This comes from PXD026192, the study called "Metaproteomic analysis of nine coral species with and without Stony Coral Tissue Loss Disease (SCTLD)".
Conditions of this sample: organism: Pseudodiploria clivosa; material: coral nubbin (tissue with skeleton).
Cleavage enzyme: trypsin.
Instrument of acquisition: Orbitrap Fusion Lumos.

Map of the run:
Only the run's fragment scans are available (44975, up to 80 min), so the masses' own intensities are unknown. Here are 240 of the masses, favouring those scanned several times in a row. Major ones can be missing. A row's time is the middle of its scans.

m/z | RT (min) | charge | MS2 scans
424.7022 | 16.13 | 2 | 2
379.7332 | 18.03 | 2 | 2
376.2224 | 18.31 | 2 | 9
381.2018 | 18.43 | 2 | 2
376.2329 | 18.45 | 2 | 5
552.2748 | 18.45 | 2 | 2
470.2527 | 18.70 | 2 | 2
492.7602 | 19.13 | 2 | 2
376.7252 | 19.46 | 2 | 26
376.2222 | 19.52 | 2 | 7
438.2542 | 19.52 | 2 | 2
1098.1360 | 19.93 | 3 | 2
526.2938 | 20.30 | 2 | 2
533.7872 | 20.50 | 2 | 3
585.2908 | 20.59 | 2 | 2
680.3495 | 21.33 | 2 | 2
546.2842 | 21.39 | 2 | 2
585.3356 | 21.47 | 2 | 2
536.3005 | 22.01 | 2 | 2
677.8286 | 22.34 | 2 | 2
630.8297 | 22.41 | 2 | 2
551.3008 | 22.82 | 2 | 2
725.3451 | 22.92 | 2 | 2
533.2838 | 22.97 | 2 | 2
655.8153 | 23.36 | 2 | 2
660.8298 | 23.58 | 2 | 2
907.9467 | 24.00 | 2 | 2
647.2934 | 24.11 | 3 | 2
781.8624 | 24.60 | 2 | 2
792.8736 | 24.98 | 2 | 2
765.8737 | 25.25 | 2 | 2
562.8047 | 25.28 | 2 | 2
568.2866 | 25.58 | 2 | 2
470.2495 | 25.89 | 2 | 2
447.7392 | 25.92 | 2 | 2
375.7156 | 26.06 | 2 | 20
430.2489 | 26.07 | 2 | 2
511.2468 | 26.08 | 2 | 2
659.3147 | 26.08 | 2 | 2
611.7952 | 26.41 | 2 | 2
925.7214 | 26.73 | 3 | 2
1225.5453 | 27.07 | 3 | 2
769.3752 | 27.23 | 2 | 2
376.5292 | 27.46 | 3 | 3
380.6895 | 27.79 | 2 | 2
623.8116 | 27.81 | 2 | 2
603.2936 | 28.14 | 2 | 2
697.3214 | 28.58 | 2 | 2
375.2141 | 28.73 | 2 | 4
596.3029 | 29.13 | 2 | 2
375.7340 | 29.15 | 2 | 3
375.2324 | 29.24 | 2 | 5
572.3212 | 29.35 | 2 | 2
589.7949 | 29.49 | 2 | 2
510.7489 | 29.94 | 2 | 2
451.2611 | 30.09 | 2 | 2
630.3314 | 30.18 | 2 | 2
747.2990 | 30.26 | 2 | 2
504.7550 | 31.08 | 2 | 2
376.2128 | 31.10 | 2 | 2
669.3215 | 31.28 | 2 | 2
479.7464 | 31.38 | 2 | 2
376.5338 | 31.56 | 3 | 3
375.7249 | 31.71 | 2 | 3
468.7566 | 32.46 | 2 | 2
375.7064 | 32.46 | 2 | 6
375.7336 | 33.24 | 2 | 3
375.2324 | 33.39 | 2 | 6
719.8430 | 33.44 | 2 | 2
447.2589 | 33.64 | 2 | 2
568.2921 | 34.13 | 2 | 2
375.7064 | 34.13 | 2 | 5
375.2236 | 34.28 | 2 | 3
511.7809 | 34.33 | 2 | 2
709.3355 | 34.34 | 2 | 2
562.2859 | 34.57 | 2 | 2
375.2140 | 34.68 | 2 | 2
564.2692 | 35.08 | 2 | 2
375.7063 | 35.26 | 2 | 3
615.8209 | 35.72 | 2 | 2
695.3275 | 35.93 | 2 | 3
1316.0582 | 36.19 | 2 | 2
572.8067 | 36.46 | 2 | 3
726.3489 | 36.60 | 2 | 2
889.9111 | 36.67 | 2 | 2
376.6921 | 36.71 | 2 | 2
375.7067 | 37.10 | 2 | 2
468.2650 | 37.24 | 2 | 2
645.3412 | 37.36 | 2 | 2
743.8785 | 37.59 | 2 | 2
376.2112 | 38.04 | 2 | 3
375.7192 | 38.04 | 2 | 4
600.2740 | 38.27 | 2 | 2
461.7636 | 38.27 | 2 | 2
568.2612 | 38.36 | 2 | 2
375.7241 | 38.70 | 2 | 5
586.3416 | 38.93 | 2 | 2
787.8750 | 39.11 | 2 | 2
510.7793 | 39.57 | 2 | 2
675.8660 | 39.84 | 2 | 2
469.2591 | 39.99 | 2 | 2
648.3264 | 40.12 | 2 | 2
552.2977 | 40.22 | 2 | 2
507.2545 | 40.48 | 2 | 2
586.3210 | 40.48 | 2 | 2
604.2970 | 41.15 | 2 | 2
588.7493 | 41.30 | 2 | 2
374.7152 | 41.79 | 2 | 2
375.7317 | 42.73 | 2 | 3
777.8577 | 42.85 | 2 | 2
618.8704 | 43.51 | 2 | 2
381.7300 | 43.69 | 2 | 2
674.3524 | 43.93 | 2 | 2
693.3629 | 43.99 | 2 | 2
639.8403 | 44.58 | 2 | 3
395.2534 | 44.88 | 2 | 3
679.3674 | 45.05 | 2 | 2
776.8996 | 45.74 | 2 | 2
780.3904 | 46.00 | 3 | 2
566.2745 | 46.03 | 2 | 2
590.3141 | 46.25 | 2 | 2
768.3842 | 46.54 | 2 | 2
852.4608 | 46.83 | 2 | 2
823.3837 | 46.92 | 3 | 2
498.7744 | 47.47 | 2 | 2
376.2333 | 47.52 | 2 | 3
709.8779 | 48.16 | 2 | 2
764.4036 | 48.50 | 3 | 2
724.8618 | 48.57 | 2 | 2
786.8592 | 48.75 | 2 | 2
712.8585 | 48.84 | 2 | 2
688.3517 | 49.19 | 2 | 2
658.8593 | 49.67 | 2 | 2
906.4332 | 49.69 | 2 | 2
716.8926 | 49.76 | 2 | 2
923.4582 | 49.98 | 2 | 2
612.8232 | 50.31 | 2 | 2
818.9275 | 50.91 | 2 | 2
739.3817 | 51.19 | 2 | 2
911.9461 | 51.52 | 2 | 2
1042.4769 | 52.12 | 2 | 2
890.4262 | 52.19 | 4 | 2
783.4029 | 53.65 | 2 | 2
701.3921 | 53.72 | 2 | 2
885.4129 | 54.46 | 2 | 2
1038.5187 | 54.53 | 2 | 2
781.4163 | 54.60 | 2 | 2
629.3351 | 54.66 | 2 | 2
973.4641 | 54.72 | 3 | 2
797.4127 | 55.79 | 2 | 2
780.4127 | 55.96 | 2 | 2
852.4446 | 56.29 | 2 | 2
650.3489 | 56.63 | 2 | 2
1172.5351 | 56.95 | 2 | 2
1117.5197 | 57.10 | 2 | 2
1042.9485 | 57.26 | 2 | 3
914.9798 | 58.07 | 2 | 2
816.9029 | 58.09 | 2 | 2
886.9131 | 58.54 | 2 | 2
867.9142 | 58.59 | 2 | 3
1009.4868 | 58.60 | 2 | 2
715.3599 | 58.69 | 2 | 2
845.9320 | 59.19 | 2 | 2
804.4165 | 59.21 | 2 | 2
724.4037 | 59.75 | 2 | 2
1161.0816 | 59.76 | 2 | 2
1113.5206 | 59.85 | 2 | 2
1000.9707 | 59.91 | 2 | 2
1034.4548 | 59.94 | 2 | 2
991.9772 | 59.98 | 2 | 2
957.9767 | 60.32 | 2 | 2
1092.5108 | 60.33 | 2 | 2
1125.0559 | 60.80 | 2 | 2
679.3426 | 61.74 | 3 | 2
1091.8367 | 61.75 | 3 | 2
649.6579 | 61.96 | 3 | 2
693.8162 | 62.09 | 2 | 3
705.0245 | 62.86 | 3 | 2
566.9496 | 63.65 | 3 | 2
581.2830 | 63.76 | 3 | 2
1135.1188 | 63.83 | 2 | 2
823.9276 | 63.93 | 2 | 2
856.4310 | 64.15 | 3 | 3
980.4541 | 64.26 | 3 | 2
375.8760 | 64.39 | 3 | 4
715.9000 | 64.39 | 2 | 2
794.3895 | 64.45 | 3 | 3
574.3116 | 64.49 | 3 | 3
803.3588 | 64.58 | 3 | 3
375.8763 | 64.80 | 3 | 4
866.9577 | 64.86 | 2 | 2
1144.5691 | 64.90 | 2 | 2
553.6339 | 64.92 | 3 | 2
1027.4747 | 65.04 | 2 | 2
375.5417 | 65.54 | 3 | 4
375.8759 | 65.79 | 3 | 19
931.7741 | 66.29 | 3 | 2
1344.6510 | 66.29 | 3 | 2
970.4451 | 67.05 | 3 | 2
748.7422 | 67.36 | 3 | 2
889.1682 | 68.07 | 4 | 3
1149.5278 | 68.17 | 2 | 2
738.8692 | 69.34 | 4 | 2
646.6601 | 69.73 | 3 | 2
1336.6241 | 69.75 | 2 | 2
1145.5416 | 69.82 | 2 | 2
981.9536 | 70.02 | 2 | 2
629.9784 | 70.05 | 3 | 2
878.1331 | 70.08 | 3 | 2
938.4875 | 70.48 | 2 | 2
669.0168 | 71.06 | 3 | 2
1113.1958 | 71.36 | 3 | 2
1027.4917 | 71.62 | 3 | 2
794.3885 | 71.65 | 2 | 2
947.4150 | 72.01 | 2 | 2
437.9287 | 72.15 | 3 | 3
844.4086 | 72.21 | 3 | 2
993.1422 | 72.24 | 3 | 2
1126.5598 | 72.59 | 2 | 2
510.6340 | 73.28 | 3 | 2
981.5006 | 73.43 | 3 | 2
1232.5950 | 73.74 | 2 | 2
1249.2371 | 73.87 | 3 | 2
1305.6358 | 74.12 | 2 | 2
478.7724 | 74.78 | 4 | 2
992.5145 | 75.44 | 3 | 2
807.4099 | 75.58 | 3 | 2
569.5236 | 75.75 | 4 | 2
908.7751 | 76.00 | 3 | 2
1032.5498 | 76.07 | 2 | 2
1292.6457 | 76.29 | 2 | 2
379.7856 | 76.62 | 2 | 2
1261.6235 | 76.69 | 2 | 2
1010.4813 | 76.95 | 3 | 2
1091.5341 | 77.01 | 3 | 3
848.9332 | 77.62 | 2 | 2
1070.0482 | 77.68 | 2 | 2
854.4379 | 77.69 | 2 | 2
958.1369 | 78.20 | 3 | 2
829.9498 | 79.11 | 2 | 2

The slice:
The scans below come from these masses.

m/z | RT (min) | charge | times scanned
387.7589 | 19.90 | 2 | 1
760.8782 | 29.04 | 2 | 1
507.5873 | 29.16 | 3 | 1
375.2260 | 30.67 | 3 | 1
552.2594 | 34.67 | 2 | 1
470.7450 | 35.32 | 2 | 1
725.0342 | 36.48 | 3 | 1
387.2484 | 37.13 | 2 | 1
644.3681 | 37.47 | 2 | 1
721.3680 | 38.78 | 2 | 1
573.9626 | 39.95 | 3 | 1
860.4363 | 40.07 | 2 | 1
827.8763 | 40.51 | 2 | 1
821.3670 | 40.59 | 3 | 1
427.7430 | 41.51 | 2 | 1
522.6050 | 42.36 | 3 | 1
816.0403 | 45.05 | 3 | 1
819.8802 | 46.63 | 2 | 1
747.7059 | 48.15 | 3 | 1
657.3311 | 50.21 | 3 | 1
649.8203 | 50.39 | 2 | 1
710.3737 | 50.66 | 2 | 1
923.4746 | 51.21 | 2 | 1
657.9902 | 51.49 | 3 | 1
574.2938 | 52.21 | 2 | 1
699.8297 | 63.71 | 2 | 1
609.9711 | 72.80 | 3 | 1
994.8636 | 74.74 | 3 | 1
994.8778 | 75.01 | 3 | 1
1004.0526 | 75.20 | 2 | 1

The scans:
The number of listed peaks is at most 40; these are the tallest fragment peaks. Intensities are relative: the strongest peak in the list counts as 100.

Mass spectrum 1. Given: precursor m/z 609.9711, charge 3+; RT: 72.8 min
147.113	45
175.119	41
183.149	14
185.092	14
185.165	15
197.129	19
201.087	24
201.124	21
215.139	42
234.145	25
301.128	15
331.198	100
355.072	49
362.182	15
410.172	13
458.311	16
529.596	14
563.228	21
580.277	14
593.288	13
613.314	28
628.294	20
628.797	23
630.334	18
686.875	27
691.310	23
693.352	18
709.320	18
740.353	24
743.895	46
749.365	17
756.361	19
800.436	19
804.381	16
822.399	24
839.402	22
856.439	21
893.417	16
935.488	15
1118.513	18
Annotated peaks: 147.113 = y1 +K | 234.145 = y2 +S | 331.198 = y3 +P | 593.288 = y5 +FD | 756.361 = y6 +Y | 893.417 = y7 +H | 709.320 = b6 | 822.399 = b7 +L | 935.488 = b8 +L | 749.365 = b12++ | 362.182 = b3-H2O | 691.310 = b6-H2O | 804.381 = b7-H2O | 740.353 = b12-H2O++ | 215.139 = a2 | 185.092 = internal PS | 201.087 = internal EA | 301.128 = internal HY | 563.228 = internal HYFD
Proposed peptide: EIHEEALLHYFDPSK (almost certain)

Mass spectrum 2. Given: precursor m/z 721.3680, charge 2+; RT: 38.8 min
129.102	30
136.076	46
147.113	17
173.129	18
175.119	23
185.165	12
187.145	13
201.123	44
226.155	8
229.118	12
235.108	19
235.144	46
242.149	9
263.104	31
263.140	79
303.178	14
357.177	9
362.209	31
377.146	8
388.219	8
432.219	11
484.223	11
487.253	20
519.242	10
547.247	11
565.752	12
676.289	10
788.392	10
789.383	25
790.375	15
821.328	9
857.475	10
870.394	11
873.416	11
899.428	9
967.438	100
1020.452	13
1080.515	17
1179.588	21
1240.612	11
Annotated peaks: 147.113 = y1 +K | 519.242 = y4 +EQN(+0.98) | 870.394 = y7 +STY | 967.438 = y8 +P | 484.223 = y8++ | 1080.515 = y9 +I | 1179.588 = y10 +V | 263.140 = b2 +YV | 362.209 = b3 +V | 129.102 = y1-H2O | 235.144 = a2 | 136.076 = Y immonium
Proposed peptide: YVVIPSTYEQN(+0.98)K (highly likely); else YVVIPSTYEQ(+0.98)NK (less likely)
These differ only in where the modification sits.

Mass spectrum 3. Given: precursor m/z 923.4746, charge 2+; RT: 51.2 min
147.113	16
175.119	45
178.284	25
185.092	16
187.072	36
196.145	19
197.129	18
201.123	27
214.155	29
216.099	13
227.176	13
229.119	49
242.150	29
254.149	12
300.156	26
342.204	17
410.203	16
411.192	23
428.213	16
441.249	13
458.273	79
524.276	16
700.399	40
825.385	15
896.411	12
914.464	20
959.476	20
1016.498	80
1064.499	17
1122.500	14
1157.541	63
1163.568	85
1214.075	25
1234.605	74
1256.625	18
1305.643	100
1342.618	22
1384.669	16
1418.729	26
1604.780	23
Annotated peaks: 175.119 = y1 +R | 458.273 = y4 +PSV | 700.399 = y6 +IE | 959.476 = y9 +GSN(+0.98) | 1016.498 = y10 +G | 1163.568 = y11 +F | 1234.605 = y12 +A | 1305.643 = y13 +A | 1418.729 = y14 +I | 1604.780 = y16 +GE | 242.150 = b2 +QL | 428.213 = b4 +GE | 441.249 = y4-NH3 | 410.203 = b4-H2O | 411.192 = b4-NH3 | 524.276 = b5-NH3 | 214.155 = a2 | 914.464 = parent-H2O++ | 185.092 = internal PS | 187.072 = internal GE | 201.123 = internal N(+0.98)I-CO | 229.119 = internal N(+0.98)I | 300.156 = internal LGE
Proposed peptide: QLGEIAAFGGSN(+0.98)IEPSVR (almost certain)

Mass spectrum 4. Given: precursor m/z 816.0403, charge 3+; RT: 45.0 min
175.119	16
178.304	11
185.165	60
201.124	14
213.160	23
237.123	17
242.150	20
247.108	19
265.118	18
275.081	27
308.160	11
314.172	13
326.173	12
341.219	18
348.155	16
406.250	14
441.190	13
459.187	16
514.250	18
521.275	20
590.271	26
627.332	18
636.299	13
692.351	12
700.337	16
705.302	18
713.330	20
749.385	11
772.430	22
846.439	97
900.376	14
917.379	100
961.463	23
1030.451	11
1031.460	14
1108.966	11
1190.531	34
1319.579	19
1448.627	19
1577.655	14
Annotated peaks: 406.250 = y3 +MKK | 521.275 = y4 +D | 636.299 = y5 +N(+0.98) | 749.385 = y6 +L | 846.439 = y7 +P | 961.463 = y8 +D | 1190.531 = y11 +GGD | 1319.579 = y12 +E | 1448.627 = y13 +E | 1577.655 = y14 +E | 213.160 = b2 +VL | 341.219 = b3 +Q | 1108.966 = y19-NH3++ | 185.165 = a2 | 237.123 = internal YT-CO | 242.150 = internal LQ | 247.108 = internal YT-H2O | 265.118 = internal YT | 326.173 = internal DPL | 700.337 = internal PLN(+0.98)DMK
Proposed peptide: VLQYTTYEEEGGDDPLN(+0.98)DMKK (almost certain)

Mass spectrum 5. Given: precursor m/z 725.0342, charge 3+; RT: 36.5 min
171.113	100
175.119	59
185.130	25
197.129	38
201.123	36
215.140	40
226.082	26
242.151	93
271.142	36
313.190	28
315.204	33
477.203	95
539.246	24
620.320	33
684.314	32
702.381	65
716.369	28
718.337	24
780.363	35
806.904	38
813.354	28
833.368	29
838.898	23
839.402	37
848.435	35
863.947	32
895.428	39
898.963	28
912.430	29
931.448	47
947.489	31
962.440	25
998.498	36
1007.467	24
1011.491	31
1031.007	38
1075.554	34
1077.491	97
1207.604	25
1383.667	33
Annotated peaks: 175.119 = y1 +R | 684.314 = y5 | 813.354 = y6 +E | 912.430 = y7 +V | 1011.491 = y8 +V | 838.898 = y14++ | 895.428 = y15++ +L | 171.113 = b2 +LG | 242.151 = b3 +A | 313.190 = b4 +A | 620.320 = y5-CH4SO | 1075.554 = y9-CH4SO | 271.142 = internal GAAA | 839.402 = y14++ isotope
Proposed peptide: LGAAALTQGNHQVVEM(+15.99)AYQR (almost certain)

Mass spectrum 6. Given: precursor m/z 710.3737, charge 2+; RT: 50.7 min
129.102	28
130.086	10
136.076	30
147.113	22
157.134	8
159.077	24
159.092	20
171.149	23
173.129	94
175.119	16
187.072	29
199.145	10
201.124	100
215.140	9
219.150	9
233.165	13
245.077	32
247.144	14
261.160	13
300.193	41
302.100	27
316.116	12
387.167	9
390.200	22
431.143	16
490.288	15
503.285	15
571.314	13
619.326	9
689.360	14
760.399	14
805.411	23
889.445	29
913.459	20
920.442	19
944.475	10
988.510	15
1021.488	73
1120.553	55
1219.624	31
Annotated peaks: 147.113 = y1 +K | 490.288 = y4 +ETI | 619.326 = y5 +E | 805.411 = y6 +W | 920.442 = y7 +N(+0.98) | 1021.488 = y8 +T | 1120.553 = y9 +V | 1219.624 = y10 +V | 201.124 = b2 +SI | 300.193 = b3 +V | 129.102 = y1-H2O | 130.086 = y1-NH3 | 173.129 = a2 | 171.149 = internal VV-CO | 199.145 = internal VV | 215.140 = internal TI | 159.092 = W immonium
Proposed peptide: SIVVTN(+0.98)WEETIK (almost certain)

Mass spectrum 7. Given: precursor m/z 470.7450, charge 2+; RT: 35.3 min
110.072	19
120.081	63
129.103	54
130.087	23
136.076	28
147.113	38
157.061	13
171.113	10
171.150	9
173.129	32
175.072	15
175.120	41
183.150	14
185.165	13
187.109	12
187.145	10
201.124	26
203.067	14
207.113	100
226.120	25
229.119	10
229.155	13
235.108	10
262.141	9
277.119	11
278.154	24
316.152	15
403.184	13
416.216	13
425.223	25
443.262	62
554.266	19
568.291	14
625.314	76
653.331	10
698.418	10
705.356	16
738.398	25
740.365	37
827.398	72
Annotated peaks: 147.113 = y1 +K | 278.154 = y2 +M | 425.223 = y3 +F | 554.266 = y4 +E | 653.331 = y5 +V | 740.365 = y6 +S | 827.398 = y7 +S | 201.124 = b2 +IS | 129.103 = y1-H2O | 130.087 = y1-NH3 | 173.129 = a2 | 316.152 = internal SVE | 403.184 = internal SSVE | 120.081 = F immonium
Proposed peptide: ISSVEFMK (almost certain)

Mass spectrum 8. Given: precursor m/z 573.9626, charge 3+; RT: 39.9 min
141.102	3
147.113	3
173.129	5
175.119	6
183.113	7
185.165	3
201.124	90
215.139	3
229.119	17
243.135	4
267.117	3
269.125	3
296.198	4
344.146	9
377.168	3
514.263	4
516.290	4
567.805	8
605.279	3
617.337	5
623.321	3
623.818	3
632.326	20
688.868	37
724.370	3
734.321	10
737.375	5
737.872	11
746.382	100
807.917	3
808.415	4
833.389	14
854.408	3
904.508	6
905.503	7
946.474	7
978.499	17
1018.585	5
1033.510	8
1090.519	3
Annotated peaks: 175.119 = y1 +R | 516.290 = y4 +NLN | 617.337 = y5 +T | 978.499 = y8 +PTY | 567.805 = y9++ +R | 632.326 = y10++ +E | 688.868 = y11++ +I | 746.382 = y12++ +N(+0.98) | 229.119 = b2 +N(+0.98)L | 344.146 = b3 +N(+0.98) | 623.321 = y10-H2O++ | 623.818 = y10-NH3++ | 737.375 = y12-H2O++ | 737.872 = y12-NH3++ | 724.370 = b6-H2O | 201.124 = a2 | 215.139 = internal IE-CO | 243.135 = internal IE | 514.263 = internal N(+0.98)IER
Proposed peptide: N(+0.98)LN(+0.98)IERPTYTNLNR (almost certain)

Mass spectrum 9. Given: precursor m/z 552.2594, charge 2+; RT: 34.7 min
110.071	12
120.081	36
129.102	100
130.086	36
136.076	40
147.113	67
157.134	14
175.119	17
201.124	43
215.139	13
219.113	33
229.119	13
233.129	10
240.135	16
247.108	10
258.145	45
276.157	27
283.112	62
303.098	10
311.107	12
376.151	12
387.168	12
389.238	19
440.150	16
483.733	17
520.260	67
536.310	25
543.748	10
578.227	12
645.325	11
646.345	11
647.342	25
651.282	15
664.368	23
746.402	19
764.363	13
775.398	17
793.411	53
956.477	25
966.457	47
Annotated peaks: 147.113 = y1 +K | 276.157 = y2 +E | 389.238 = y3 +L | 536.310 = y4 +F | 664.368 = y5 +Q | 793.411 = y6 +E | 956.477 = y7 +Y | 311.107 = b2 +M(+15.99)Y | 440.150 = b3 +E | 129.102 = y1-H2O | 130.086 = y1-NH3 | 258.145 = y2-H2O | 647.342 = y5-NH3 | 775.398 = y6-H2O | 247.108 = b2-CH4SO | 376.151 = b3-CH4SO | 651.282 = b5-CH4SO | 764.363 = b6-CH4SO | 283.112 = a2 | 520.260 = parent-CH4SO++ | 543.748 = parent-NH3++ | 120.081 = F immonium | 136.076 = Y immonium
Proposed peptide: M(+15.99)YEQFLEK (almost certain)

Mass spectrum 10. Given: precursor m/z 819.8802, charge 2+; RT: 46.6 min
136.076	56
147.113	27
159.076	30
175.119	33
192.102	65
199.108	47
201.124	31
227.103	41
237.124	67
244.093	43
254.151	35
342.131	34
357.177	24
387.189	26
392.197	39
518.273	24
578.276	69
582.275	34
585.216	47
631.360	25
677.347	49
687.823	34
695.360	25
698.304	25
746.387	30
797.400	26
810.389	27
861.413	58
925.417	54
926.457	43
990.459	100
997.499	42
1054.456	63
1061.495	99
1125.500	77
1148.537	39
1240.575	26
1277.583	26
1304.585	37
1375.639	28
Annotated peaks: 147.113 = y1 +K | 392.197 = y3 +NM | 578.276 = y4 +W | 677.347 = y5 +V | 1148.537 = y9 | 1277.583 = y10 +E | 687.823 = y11++ +P | 237.124 = a2 | 342.131 = internal PED | 357.177 = internal NEI | 585.216 = internal PEDNE | 698.304 = internal PEDNEI | 136.076 = Y immonium
Proposed peptide: YTPEDNEIVWNMK (almost certain)
Probable second peptide in the scan: ASLDQAEDDIM(+15.99)M(+15.99)LR, charge 2, m/z 820.37; its peaks: 159.076 = b2 | 175.119 = y1 | 387.189 = b4 | 582.275 = y4 | 695.360 = y5 | 810.389 = y6 | 925.417 = y7 | 1054.456 = y8 | 1125.500 = y9

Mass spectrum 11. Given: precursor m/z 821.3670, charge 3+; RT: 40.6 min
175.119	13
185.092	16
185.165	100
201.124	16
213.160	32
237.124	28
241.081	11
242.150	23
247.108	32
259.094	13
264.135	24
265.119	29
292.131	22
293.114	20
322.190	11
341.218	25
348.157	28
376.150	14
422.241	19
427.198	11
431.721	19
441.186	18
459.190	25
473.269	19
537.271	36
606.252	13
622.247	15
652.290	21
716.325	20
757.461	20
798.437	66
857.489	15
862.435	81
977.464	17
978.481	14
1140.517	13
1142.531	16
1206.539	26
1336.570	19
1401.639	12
Against scan 4, the neutral mass is about 15.98 Da heavier. The peaks in common include that scan's b2 and b3. Shifted by that mass: that scan's y3 to 422.241, y5 to 652.290, y7 to 862.435, y8 to 977.464.
Annotated peaks: 422.241 = y3 +M(+15.99)KK | 537.271 = y4 +D | 652.290 = y5 +N(+0.98) | 862.435 = y7 +PL | 431.721 = y7++ | 977.464 = y8 +D | 1206.539 = y11 +GGD | 213.160 = b2 +VL | 341.218 = b3 +Q | 473.269 = y4-CH4SO | 798.437 = y7-CH4SO | 1142.531 = y11-CH4SO | 185.165 = a2 | 716.325 = internal PLN(+0.98)DM(+15.99)K
Proposed peptide: VLQYTTYEEEGGDDPLN(+0.98)DM(+15.99)KK (highly likely)

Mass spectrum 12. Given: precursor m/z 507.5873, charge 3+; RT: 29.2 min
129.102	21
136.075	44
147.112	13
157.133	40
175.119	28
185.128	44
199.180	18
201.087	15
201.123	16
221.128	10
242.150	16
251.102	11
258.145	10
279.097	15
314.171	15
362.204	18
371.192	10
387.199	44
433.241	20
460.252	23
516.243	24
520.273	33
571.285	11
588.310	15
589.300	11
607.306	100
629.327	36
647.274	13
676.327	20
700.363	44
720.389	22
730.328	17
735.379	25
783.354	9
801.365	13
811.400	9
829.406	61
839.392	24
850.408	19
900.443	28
Annotated peaks: 147.112 = y1 +K | 362.204 = y3 +SQ | 433.241 = y4 +A | 520.273 = y5 +S | 607.306 = y6 +S | 720.389 = y7 +L | 242.150 = b2 +LQ | 371.192 = b3 +E | 730.328 = b6 +TEE | 801.365 = b7 +A | 129.102 = y1-H2O | 258.145 = y2-NH3 | 589.300 = y6-H2O | 783.354 = b7-H2O
Proposed peptide: LQETEEALSSASQK (almost certain)
Probable second peptide in the scan: LAEALEPDR, charge 2, m/z 507.27; its peaks: 175.119 = y1 | 185.128 = b2 | 314.171 = b3 | 387.199 = y3 | 516.243 = y4 | 629.327 = y5 | 700.363 = y6 | 829.406 = y7 | 900.443 = y8

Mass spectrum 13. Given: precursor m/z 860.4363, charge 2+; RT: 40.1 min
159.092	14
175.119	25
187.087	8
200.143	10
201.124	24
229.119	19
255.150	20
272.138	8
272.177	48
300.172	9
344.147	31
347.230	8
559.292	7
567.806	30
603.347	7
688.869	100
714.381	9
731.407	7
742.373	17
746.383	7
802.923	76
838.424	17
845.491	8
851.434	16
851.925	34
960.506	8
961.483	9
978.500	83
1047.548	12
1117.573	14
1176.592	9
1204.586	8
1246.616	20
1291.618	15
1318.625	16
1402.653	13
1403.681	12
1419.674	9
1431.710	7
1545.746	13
The same neutral mass as scan 8, in a different charge state and at about the same time. Shared peaks include scan 8's b2, b3, y1, y8, y9++, y11++ and y12++.
Annotated peaks: 175.119 = y1 +R | 978.500 = y8 | 567.806 = y9++ +R | 688.869 = y11++ +IE | 746.383 = y12++ +N(+0.98) | 802.923 = y13++ +L | 229.119 = b2 +N(+0.98)L | 344.147 = b3 +N(+0.98) | 742.373 = b6 +IER | 1204.586 = b10 | 1318.625 = b11 +N | 1431.710 = b12 +L | 1545.746 = b13 +N | 272.138 = y2-NH3 | 961.483 = y8-NH3 | 1117.573 = y9-NH3 | 559.292 = y9-NH3++ | 1246.616 = y10-NH3 | 201.124 = a2 | 714.381 = a6 | 1176.592 = a10 | 851.434 = parent-H2O++ | 851.925 = parent-NH3++
Proposed peptide: N(+0.98)LN(+0.98)IERPTYTNLNR (almost certain)

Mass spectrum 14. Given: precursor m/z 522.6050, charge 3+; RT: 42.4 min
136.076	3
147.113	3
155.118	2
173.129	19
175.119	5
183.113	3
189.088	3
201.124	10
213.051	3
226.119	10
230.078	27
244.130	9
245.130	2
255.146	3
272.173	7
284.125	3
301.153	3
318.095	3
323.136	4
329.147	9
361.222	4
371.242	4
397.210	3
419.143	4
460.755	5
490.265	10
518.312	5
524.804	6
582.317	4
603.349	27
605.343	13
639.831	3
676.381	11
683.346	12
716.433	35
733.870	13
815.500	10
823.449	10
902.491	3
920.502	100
Annotated peaks: no ion series assigned
Proposed peptide: unassigned

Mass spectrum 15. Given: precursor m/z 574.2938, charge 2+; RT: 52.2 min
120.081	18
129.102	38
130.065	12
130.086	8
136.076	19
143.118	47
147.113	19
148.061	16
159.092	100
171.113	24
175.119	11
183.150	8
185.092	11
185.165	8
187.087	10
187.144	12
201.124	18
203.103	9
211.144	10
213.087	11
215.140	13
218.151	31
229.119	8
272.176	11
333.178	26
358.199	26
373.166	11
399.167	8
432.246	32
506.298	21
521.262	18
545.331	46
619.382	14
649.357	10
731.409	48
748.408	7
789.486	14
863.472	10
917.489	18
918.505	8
Annotated peaks: 147.113 = y1 +K | 218.151 = y2 +A | 333.178 = y3 +D | 432.246 = y4 +V | 545.331 = y5 +I | 731.409 = y6 +W | 917.489 = y7 +W | 129.102 = y1-H2O | 130.086 = y1-NH3 | 201.124 = y2-NH3 | 213.087 = b2-H2O | 399.167 = b3-H2O | 203.103 = a2 | 373.166 = internal WW | 159.092 = W immonium
Proposed peptide: ETWWIVDAK (almost certain)

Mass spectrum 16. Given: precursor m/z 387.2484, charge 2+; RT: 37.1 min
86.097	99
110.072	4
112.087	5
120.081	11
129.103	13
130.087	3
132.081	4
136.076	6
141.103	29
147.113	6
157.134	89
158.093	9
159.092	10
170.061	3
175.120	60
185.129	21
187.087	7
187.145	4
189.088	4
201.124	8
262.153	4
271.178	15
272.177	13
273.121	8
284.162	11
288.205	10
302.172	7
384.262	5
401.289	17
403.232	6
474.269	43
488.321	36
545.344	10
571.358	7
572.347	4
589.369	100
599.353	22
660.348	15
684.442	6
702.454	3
Annotated peaks: 175.120 = y1 +R | 288.205 = y2 +L | 401.289 = y3 +L | 488.321 = y4 +S | 589.369 = y5 +T | 702.454 = y6 +L | 185.129 = b2 +AL | 158.093 = y1-NH3 | 271.178 = y2-NH3 | 384.262 = y3-NH3 | 571.358 = y5-H2O | 572.347 = y5-NH3 | 684.442 = y6-H2O | 157.134 = a2 | 189.088 = internal TS | 201.124 = internal SL | 284.162 = internal LTS-H2O | 302.172 = internal LTS | 86.097 = L/I immonium | 112.087 = R-NH3 immonium
Proposed peptide: ALTSLLR (about even); else AITSLLR (about even)
Mass alone cannot separate the I and L versions.

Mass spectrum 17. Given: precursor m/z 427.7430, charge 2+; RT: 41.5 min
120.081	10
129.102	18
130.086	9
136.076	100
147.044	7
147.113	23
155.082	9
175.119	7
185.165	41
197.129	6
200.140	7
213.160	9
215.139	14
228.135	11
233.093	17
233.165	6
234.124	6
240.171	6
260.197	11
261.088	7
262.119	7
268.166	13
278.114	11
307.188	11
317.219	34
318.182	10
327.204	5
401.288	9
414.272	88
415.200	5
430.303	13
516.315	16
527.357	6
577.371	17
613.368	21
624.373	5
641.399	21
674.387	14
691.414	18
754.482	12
Annotated peaks: 147.113 = y1 +K | 260.197 = y2 +L | 317.219 = y3 +G | 430.303 = y4 +I | 577.371 = y5 +F | 691.414 = y6 +N | 278.114 = b2 +YN | 129.102 = y1-H2O | 130.086 = y1-NH3 | 674.387 = y6-NH3 | 261.088 = b2-NH3 | 234.124 = internal NF-CO | 262.119 = internal NF | 318.182 = internal FIG | 120.081 = F immonium | 136.076 = Y immonium
Proposed peptide: YNFIGLK (almost certain)

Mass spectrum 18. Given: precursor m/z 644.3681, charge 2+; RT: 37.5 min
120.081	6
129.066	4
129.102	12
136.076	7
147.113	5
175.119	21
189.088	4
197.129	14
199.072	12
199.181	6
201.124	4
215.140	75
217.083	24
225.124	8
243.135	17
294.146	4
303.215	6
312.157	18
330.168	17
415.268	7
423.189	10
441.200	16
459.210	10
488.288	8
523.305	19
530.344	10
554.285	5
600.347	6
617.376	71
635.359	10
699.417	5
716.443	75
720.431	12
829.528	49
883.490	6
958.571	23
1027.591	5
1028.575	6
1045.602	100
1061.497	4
Annotated peaks: 147.113 = y1 +K | 303.215 = y2 +R | 530.344 = y4 +LN | 617.376 = y5 +S | 958.571 = y8 +DIL | 1045.602 = y9 +S | 523.305 = y9++ | 243.135 = b2 +LQ(+0.98) | 330.168 = b3 +S | 129.102 = y1-H2O | 600.347 = y5-NH3 | 1027.591 = y9-H2O | 1028.575 = y9-NH3 | 225.124 = b2-H2O | 312.157 = b3-H2O | 215.140 = a2 | 635.359 = parent-H2O++ | 189.088 = internal Q(+0.98)S-CO | 199.072 = internal Q(+0.98)S-H2O | 201.124 = internal LS | 217.083 = internal Q(+0.98)S
Proposed peptide: LQ(+0.98)SDILSLNRK (highly likely)

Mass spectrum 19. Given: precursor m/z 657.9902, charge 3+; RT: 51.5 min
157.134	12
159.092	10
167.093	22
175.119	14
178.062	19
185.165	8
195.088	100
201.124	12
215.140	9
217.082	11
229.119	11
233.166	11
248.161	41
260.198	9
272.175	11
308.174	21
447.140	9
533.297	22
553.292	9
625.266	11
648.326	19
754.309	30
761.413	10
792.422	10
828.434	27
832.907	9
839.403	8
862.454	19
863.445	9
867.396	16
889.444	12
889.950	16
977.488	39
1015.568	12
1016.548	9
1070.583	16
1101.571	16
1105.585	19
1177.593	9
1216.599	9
Annotated peaks: 248.161 = y2 +TK | 533.297 = y5 +GLN(+0.98) | 648.326 = y6 +D | 761.413 = y7 +I | 862.454 = y8 +T | 977.488 = y9 +D | 1105.585 = y10 +K | 553.292 = y10++ | 832.907 = y15++ | 889.444 = y16++ +I | 195.088 = b2 +GH | 308.174 = b3 +I | 625.266 = b6 +N(+0.98)SD | 754.309 = b7 +E | 867.396 = b8 +I | 167.093 = a2 | 839.403 = a8 | 201.124 = internal IN(+0.98)-CO | 215.140 = internal TI | 217.082 = internal DT | 229.119 = internal IN(+0.98) | 447.140 = internal N(+0.98)SDE | 889.950 = y16++ isotope
Proposed peptide: GHIN(+0.98)SDEIKDTIDGLN(+0.98)TK (highly likely)

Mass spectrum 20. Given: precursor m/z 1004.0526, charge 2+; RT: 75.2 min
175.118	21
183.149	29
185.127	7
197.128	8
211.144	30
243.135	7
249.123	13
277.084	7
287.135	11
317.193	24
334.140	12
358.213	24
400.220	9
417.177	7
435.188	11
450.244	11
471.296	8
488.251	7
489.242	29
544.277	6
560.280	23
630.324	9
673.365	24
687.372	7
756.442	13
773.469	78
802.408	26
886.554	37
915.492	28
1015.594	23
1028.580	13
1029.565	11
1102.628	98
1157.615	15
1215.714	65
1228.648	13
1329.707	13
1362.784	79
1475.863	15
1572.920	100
Annotated peaks: 175.118 = y1 +R | 450.244 = y3 +FQ | 773.469 = y6 +PLL | 886.554 = y7 +I | 1015.594 = y8 +E | 1102.628 = y9 +S | 1215.714 = y10 +L | 1362.784 = y11 +F | 1475.863 = y12 +I | 1572.920 = y13 +P | 334.140 = b3 +ADF | 435.188 = b4 +T | 756.442 = y6-NH3 | 417.177 = b4-H2O | 183.149 = internal PI-CO | 211.144 = internal PI | 243.135 = internal EI | 249.123 = internal FT | 358.213 = internal PIF | 471.296 = internal PIFL | 687.372 = internal PIFLSE
Proposed peptide: ADFTPIFLSEIPLLFQR (almost certain)

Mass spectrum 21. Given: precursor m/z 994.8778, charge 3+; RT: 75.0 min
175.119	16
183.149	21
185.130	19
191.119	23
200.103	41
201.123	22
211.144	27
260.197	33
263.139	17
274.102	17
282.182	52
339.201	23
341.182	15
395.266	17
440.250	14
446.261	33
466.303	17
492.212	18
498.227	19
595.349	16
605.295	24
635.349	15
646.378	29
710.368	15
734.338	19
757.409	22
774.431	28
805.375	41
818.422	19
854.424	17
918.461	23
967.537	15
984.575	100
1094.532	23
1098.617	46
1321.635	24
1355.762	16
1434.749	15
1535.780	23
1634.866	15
Annotated peaks: 260.197 = y2 +IK | 446.261 = y4 +AN(+0.98) | 646.378 = y6 +TV | 774.431 = y7 +Q | 984.575 = y9 +PI | 1098.617 = y10 +N | 1355.762 = y13 +SGL | 492.212 = b5 | 605.295 = b6 +L | 734.338 = b7 +E | 805.375 = b8 +A | 918.461 = b9 +I | 757.409 = y7-NH3 | 191.119 = a2 | 183.149 = internal IP-CO | 185.130 = internal AL | 201.123 = internal TV | 211.144 = internal IP | 274.102 = internal SDA | 282.182 = internal AIP | 339.201 = internal PIQ | 395.266 = internal AIPL | 440.250 = internal PIQT | 466.303 = internal PLALA | 595.349 = internal PLALAE
Proposed peptide: AFSDALEAIPLALAENSGLNPIQTVAN(+0.98)IK selected as M+1 (highly likely)

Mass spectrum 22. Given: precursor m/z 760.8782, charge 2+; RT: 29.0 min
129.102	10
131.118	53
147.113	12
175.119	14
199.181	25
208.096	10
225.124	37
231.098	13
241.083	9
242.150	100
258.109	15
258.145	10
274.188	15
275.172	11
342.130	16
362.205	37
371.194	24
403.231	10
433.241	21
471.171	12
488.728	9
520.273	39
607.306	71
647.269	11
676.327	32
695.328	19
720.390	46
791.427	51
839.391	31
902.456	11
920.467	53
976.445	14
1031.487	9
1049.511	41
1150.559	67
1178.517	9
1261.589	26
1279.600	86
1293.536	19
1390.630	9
The same neutral mass as scan 12, in a different charge state and at about the same time. Shared peaks include scan 12's b2, b3, y1, y3, y4, y5, y6 and y7.
Annotated peaks: 147.113 = y1 +K | 275.172 = y2 +Q | 362.205 = y3 +S | 433.241 = y4 +A | 520.273 = y5 +S | 607.306 = y6 +S | 720.390 = y7 +L | 791.427 = y8 +A | 920.467 = y9 +E | 1049.511 = y10 +E | 1150.559 = y11 +T | 1279.600 = y12 +E | 242.150 = b2 +LQ | 371.194 = b3 +E | 129.102 = y1-H2O | 258.145 = y2-NH3 | 902.456 = y9-H2O | 1261.589 = y12-H2O | 1390.630 = y13-NH3 | 695.328 = y13-H2O++ | 225.124 = b2-NH3 | 231.098 = internal ET | 258.109 = internal QE
Proposed peptide: LQETEEALSSASQK (almost certain)

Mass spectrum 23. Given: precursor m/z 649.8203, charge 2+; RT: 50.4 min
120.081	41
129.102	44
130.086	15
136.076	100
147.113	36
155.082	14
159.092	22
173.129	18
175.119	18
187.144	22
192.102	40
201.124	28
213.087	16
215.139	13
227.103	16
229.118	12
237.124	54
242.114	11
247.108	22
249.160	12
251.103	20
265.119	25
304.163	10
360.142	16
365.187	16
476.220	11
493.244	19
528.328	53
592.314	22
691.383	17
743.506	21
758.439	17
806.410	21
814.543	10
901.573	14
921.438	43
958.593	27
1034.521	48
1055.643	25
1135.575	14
Annotated peaks: 147.113 = y1 +K | 365.187 = y3 +SM | 493.244 = y4 +Q | 592.314 = y5 +V | 691.383 = y6 +V | 806.410 = y7 +D | 921.438 = y8 +D | 1034.521 = y9 +L | 1135.575 = y10 +T | 265.119 = b2 +YT | 129.102 = y1-H2O | 130.086 = y1-NH3 | 476.220 = y4-NH3 | 247.108 = b2-H2O | 237.124 = a2 | 187.144 = internal TL-CO | 201.124 = internal LD-CO | 215.139 = internal TL | 229.118 = internal LD | 136.076 = Y immonium
Proposed peptide: YTLDDVVQSMK (almost certain)

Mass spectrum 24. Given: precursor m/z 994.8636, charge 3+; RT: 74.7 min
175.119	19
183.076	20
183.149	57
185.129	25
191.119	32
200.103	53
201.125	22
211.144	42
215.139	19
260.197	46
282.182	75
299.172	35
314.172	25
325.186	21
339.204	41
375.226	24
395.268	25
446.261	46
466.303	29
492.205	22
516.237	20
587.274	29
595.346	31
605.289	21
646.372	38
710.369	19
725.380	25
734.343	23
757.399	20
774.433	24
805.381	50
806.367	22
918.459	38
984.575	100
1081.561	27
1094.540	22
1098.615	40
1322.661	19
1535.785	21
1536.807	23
Annotated peaks: 260.197 = y2 +IK | 375.226 = y3 +N(+0.98) | 446.261 = y4 +A | 646.372 = y6 +TV | 774.433 = y7 +Q | 984.575 = y9 +PI | 1098.615 = y10 +N | 492.205 = b5 | 605.289 = b6 +L | 734.343 = b7 +E | 805.381 = b8 +A | 918.459 = b9 +I | 757.399 = y7-NH3 | 587.274 = b6-H2O | 191.119 = a2 | 183.149 = internal IP-CO | 185.129 = internal AL | 201.125 = internal TV | 211.144 = internal IP | 282.182 = internal AIP | 314.172 = internal ALE | 325.186 = internal LNP | 339.204 = internal PIQ | 395.268 = internal AIPL | 466.303 = internal PLALA | 595.346 = internal PLALAE
Proposed peptide: AFSDALEAIPLALAEN(+0.98)SGLNPIQTVAN(+0.98)IK (more likely than not); else AFSDALEAIPLALAENSGLNPIQTVAN(+0.98)IK selected as M+1 (less likely)
A deamidated peptide is hard to tell from a heavier isotope of the unmodified one.

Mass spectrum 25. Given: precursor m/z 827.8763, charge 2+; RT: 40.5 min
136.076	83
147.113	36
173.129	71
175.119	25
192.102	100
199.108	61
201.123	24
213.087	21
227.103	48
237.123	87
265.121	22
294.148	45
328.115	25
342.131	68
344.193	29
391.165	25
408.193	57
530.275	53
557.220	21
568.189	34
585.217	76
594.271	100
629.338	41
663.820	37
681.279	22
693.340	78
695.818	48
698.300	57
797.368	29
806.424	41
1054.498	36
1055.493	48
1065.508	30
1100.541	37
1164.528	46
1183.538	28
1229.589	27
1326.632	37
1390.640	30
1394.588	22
Relative to scan 10, this peptide measures about 15.99 Da heavier. Recurring here: scan 10's y1. Shifted by that mass, divided by the ion's charge: that scan's y3 to 408.193, y4 to 594.271, y5 to 693.340, y9 to 1164.528, y11++ to 695.818.
Annotated peaks: 147.113 = y1 +K | 294.148 = y2 +M(+15.99) | 408.193 = y3 +N | 594.271 = y4 +W | 693.340 = y5 +V | 806.424 = y6 +I | 1164.528 = y9 +DNE | 1390.640 = y11 +PE | 695.818 = y11++ | 265.121 = b2 +YT | 344.193 = y3-CH4SO | 391.165 = y3-NH3 | 530.275 = y4-CH4SO | 629.338 = y5-CH4SO | 1100.541 = y9-CH4SO | 1229.589 = y10-CH4SO | 1326.632 = y11-CH4SO | 663.820 = y11-CH4SO++ | 237.123 = a2 | 342.131 = internal PED | 585.217 = internal PEDNE | 698.300 = internal PEDNEI | 136.076 = Y immonium
Proposed peptide: YTPEDNEIVWNM(+15.99)K (almost certain)

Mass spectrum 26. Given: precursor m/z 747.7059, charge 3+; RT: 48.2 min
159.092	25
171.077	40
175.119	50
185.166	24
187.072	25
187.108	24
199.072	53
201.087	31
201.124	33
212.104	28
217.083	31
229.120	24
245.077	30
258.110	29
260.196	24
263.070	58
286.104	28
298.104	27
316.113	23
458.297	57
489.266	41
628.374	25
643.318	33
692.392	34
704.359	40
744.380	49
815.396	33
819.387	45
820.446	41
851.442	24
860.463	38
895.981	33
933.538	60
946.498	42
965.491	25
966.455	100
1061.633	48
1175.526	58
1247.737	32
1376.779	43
Annotated peaks: 260.196 = y2 +LK | 458.297 = y4 +PT | 692.392 = y6 +SF | 820.446 = y7 +Q | 933.538 = y8 +I | 1061.633 = y9 +K | 1247.737 = y11 +SV | 1376.779 = y12 +E | 860.463 = y15++ +N(+0.98)EV | 895.981 = y16++ +A | 946.498 = y17++ +T | 263.070 = b2 +M(+15.99)D | 851.442 = y15-H2O++ | 199.072 = b2-CH4SO | 286.104 = b3-CH4SO | 298.104 = internal AN(+0.98)E-H2O | 316.113 = internal AN(+0.98)E
Proposed peptide: M(+15.99)DSTAN(+0.98)EVESVKIQSFPTLK (highly likely)

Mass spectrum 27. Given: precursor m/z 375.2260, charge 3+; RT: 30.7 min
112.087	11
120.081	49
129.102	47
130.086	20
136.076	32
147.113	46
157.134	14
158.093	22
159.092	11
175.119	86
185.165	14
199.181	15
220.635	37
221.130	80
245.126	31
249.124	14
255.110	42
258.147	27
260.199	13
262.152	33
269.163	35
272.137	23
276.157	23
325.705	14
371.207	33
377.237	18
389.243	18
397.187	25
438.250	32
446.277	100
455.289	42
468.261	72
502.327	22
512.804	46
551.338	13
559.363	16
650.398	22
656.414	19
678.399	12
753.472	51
Annotated peaks: 175.119 = y1 +R | 262.152 = y2 +S | 446.277 = y4 +AL | 559.363 = y5 +L | 656.414 = y6 +P | 753.472 = y7 +P | 377.237 = y7++ | 455.289 = y8++ +R | 512.804 = y9++ +N(+0.98) | 371.207 = b3 +VN(+0.98)R | 468.261 = b4 +P | 678.399 = b6 +PL | 158.093 = y1-NH3 | 245.126 = y2-NH3 | 272.137 = internal N(+0.98)R | 112.087 = R-NH3 immonium
Proposed peptide: VN(+0.98)RPPLALSR (almost certain)

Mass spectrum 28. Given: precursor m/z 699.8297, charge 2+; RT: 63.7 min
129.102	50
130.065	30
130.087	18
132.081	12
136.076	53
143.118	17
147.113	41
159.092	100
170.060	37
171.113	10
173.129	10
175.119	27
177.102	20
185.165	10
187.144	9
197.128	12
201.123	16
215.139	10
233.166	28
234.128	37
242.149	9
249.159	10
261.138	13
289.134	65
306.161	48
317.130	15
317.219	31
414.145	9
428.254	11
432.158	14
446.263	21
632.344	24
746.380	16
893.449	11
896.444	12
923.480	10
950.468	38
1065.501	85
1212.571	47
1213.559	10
Annotated peaks: no ion series assigned
Proposed peptide: unassigned

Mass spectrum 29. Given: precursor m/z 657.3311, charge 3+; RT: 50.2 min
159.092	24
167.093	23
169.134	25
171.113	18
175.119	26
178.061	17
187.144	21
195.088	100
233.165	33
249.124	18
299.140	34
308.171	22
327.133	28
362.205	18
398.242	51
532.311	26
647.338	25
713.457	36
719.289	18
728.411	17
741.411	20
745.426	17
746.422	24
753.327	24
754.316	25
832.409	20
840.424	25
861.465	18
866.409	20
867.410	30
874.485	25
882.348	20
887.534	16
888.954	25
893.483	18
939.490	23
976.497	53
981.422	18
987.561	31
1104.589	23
Annotated peaks: 362.205 = y3 +NTK | 532.311 = y5 +GL | 647.338 = y6 +D | 861.465 = y8 +TI | 976.497 = y9 +D | 1104.589 = y10 +K | 195.088 = b2 +GH | 308.171 = b3 +I | 753.327 = b7 | 866.409 = b8 +I | 167.093 = a2
Proposed peptide: GHINSDEIKDTIDGLNTK (almost certain)

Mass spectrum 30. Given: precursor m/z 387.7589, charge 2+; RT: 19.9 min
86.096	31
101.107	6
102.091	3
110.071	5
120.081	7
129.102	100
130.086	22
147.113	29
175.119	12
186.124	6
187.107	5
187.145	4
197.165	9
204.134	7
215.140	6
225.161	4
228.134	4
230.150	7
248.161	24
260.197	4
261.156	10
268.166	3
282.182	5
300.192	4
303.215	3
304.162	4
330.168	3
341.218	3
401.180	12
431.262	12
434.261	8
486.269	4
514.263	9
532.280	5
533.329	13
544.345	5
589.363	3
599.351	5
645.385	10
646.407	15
Annotated peaks: 147.113 = y1 +K | 248.161 = y2 +T | 434.261 = y4 +SV | 533.329 = y5 +V | 646.407 = y6 +L | 129.102 = y1-H2O | 130.086 = y1-NH3 | 230.150 = y2-H2O | 225.161 = b2-NH3 | 101.107 = a1 | 282.182 = internal LVS-H2O | 300.192 = internal LVS | 86.096 = L/I immonium
Proposed peptide: KLVSVTK (highly likely)

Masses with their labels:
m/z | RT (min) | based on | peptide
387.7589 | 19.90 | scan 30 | KLVSVTK
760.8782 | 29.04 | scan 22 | LQETEEALSSASQK
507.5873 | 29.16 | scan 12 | LQETEEALSSASQK
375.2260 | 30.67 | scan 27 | VN(+0.98)RPPLALSR
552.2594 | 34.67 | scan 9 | M(+15.99)YEQFLEK
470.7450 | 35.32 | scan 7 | ISSVEFMK
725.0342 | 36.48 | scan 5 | LGAAALTQGNHQVVEM(+15.99)AYQR
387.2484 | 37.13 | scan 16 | ALTSLLR (I or L uncertain)
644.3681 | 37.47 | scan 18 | LQ(+0.98)SDILSLNRK
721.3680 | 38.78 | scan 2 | YVVIPSTYEQN(+0.98)K (site uncertain)
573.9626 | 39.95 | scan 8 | N(+0.98)LN(+0.98)IERPTYTNLNR
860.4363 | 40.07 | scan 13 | N(+0.98)LN(+0.98)IERPTYTNLNR
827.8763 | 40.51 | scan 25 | YTPEDNEIVWNM(+15.99)K
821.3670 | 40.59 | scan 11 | VLQYTTYEEEGGDDPLN(+0.98)DM(+15.99)KK
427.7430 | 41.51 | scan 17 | YNFIGLK
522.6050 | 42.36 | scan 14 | unassigned
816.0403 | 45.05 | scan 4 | VLQYTTYEEEGGDDPLN(+0.98)DMKK
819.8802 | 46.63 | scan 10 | YTPEDNEIVWNMK
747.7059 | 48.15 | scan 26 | M(+15.99)DSTAN(+0.98)EVESVKIQSFPTLK
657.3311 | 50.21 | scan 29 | GHINSDEIKDTIDGLNTK
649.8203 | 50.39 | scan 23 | YTLDDVVQSMK
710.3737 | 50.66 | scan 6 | SIVVTN(+0.98)WEETIK
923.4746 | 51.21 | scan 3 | QLGEIAAFGGSN(+0.98)IEPSVR
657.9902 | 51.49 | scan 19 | GHIN(+0.98)SDEIKDTIDGLN(+0.98)TK
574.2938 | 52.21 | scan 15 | ETWWIVDAK
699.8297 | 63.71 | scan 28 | unassigned
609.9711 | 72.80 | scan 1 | EIHEEALLHYFDPSK
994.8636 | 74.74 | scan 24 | AFSDALEAIPLALAEN(+0.98)SGLNPIQTVAN(+0.98)IK (uncertain)
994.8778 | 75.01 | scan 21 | AFSDALEAIPLALAENSGLNPIQTVAN(+0.98)IK selected as M+1
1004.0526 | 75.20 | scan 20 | ADFTPIFLSEIPLLFQR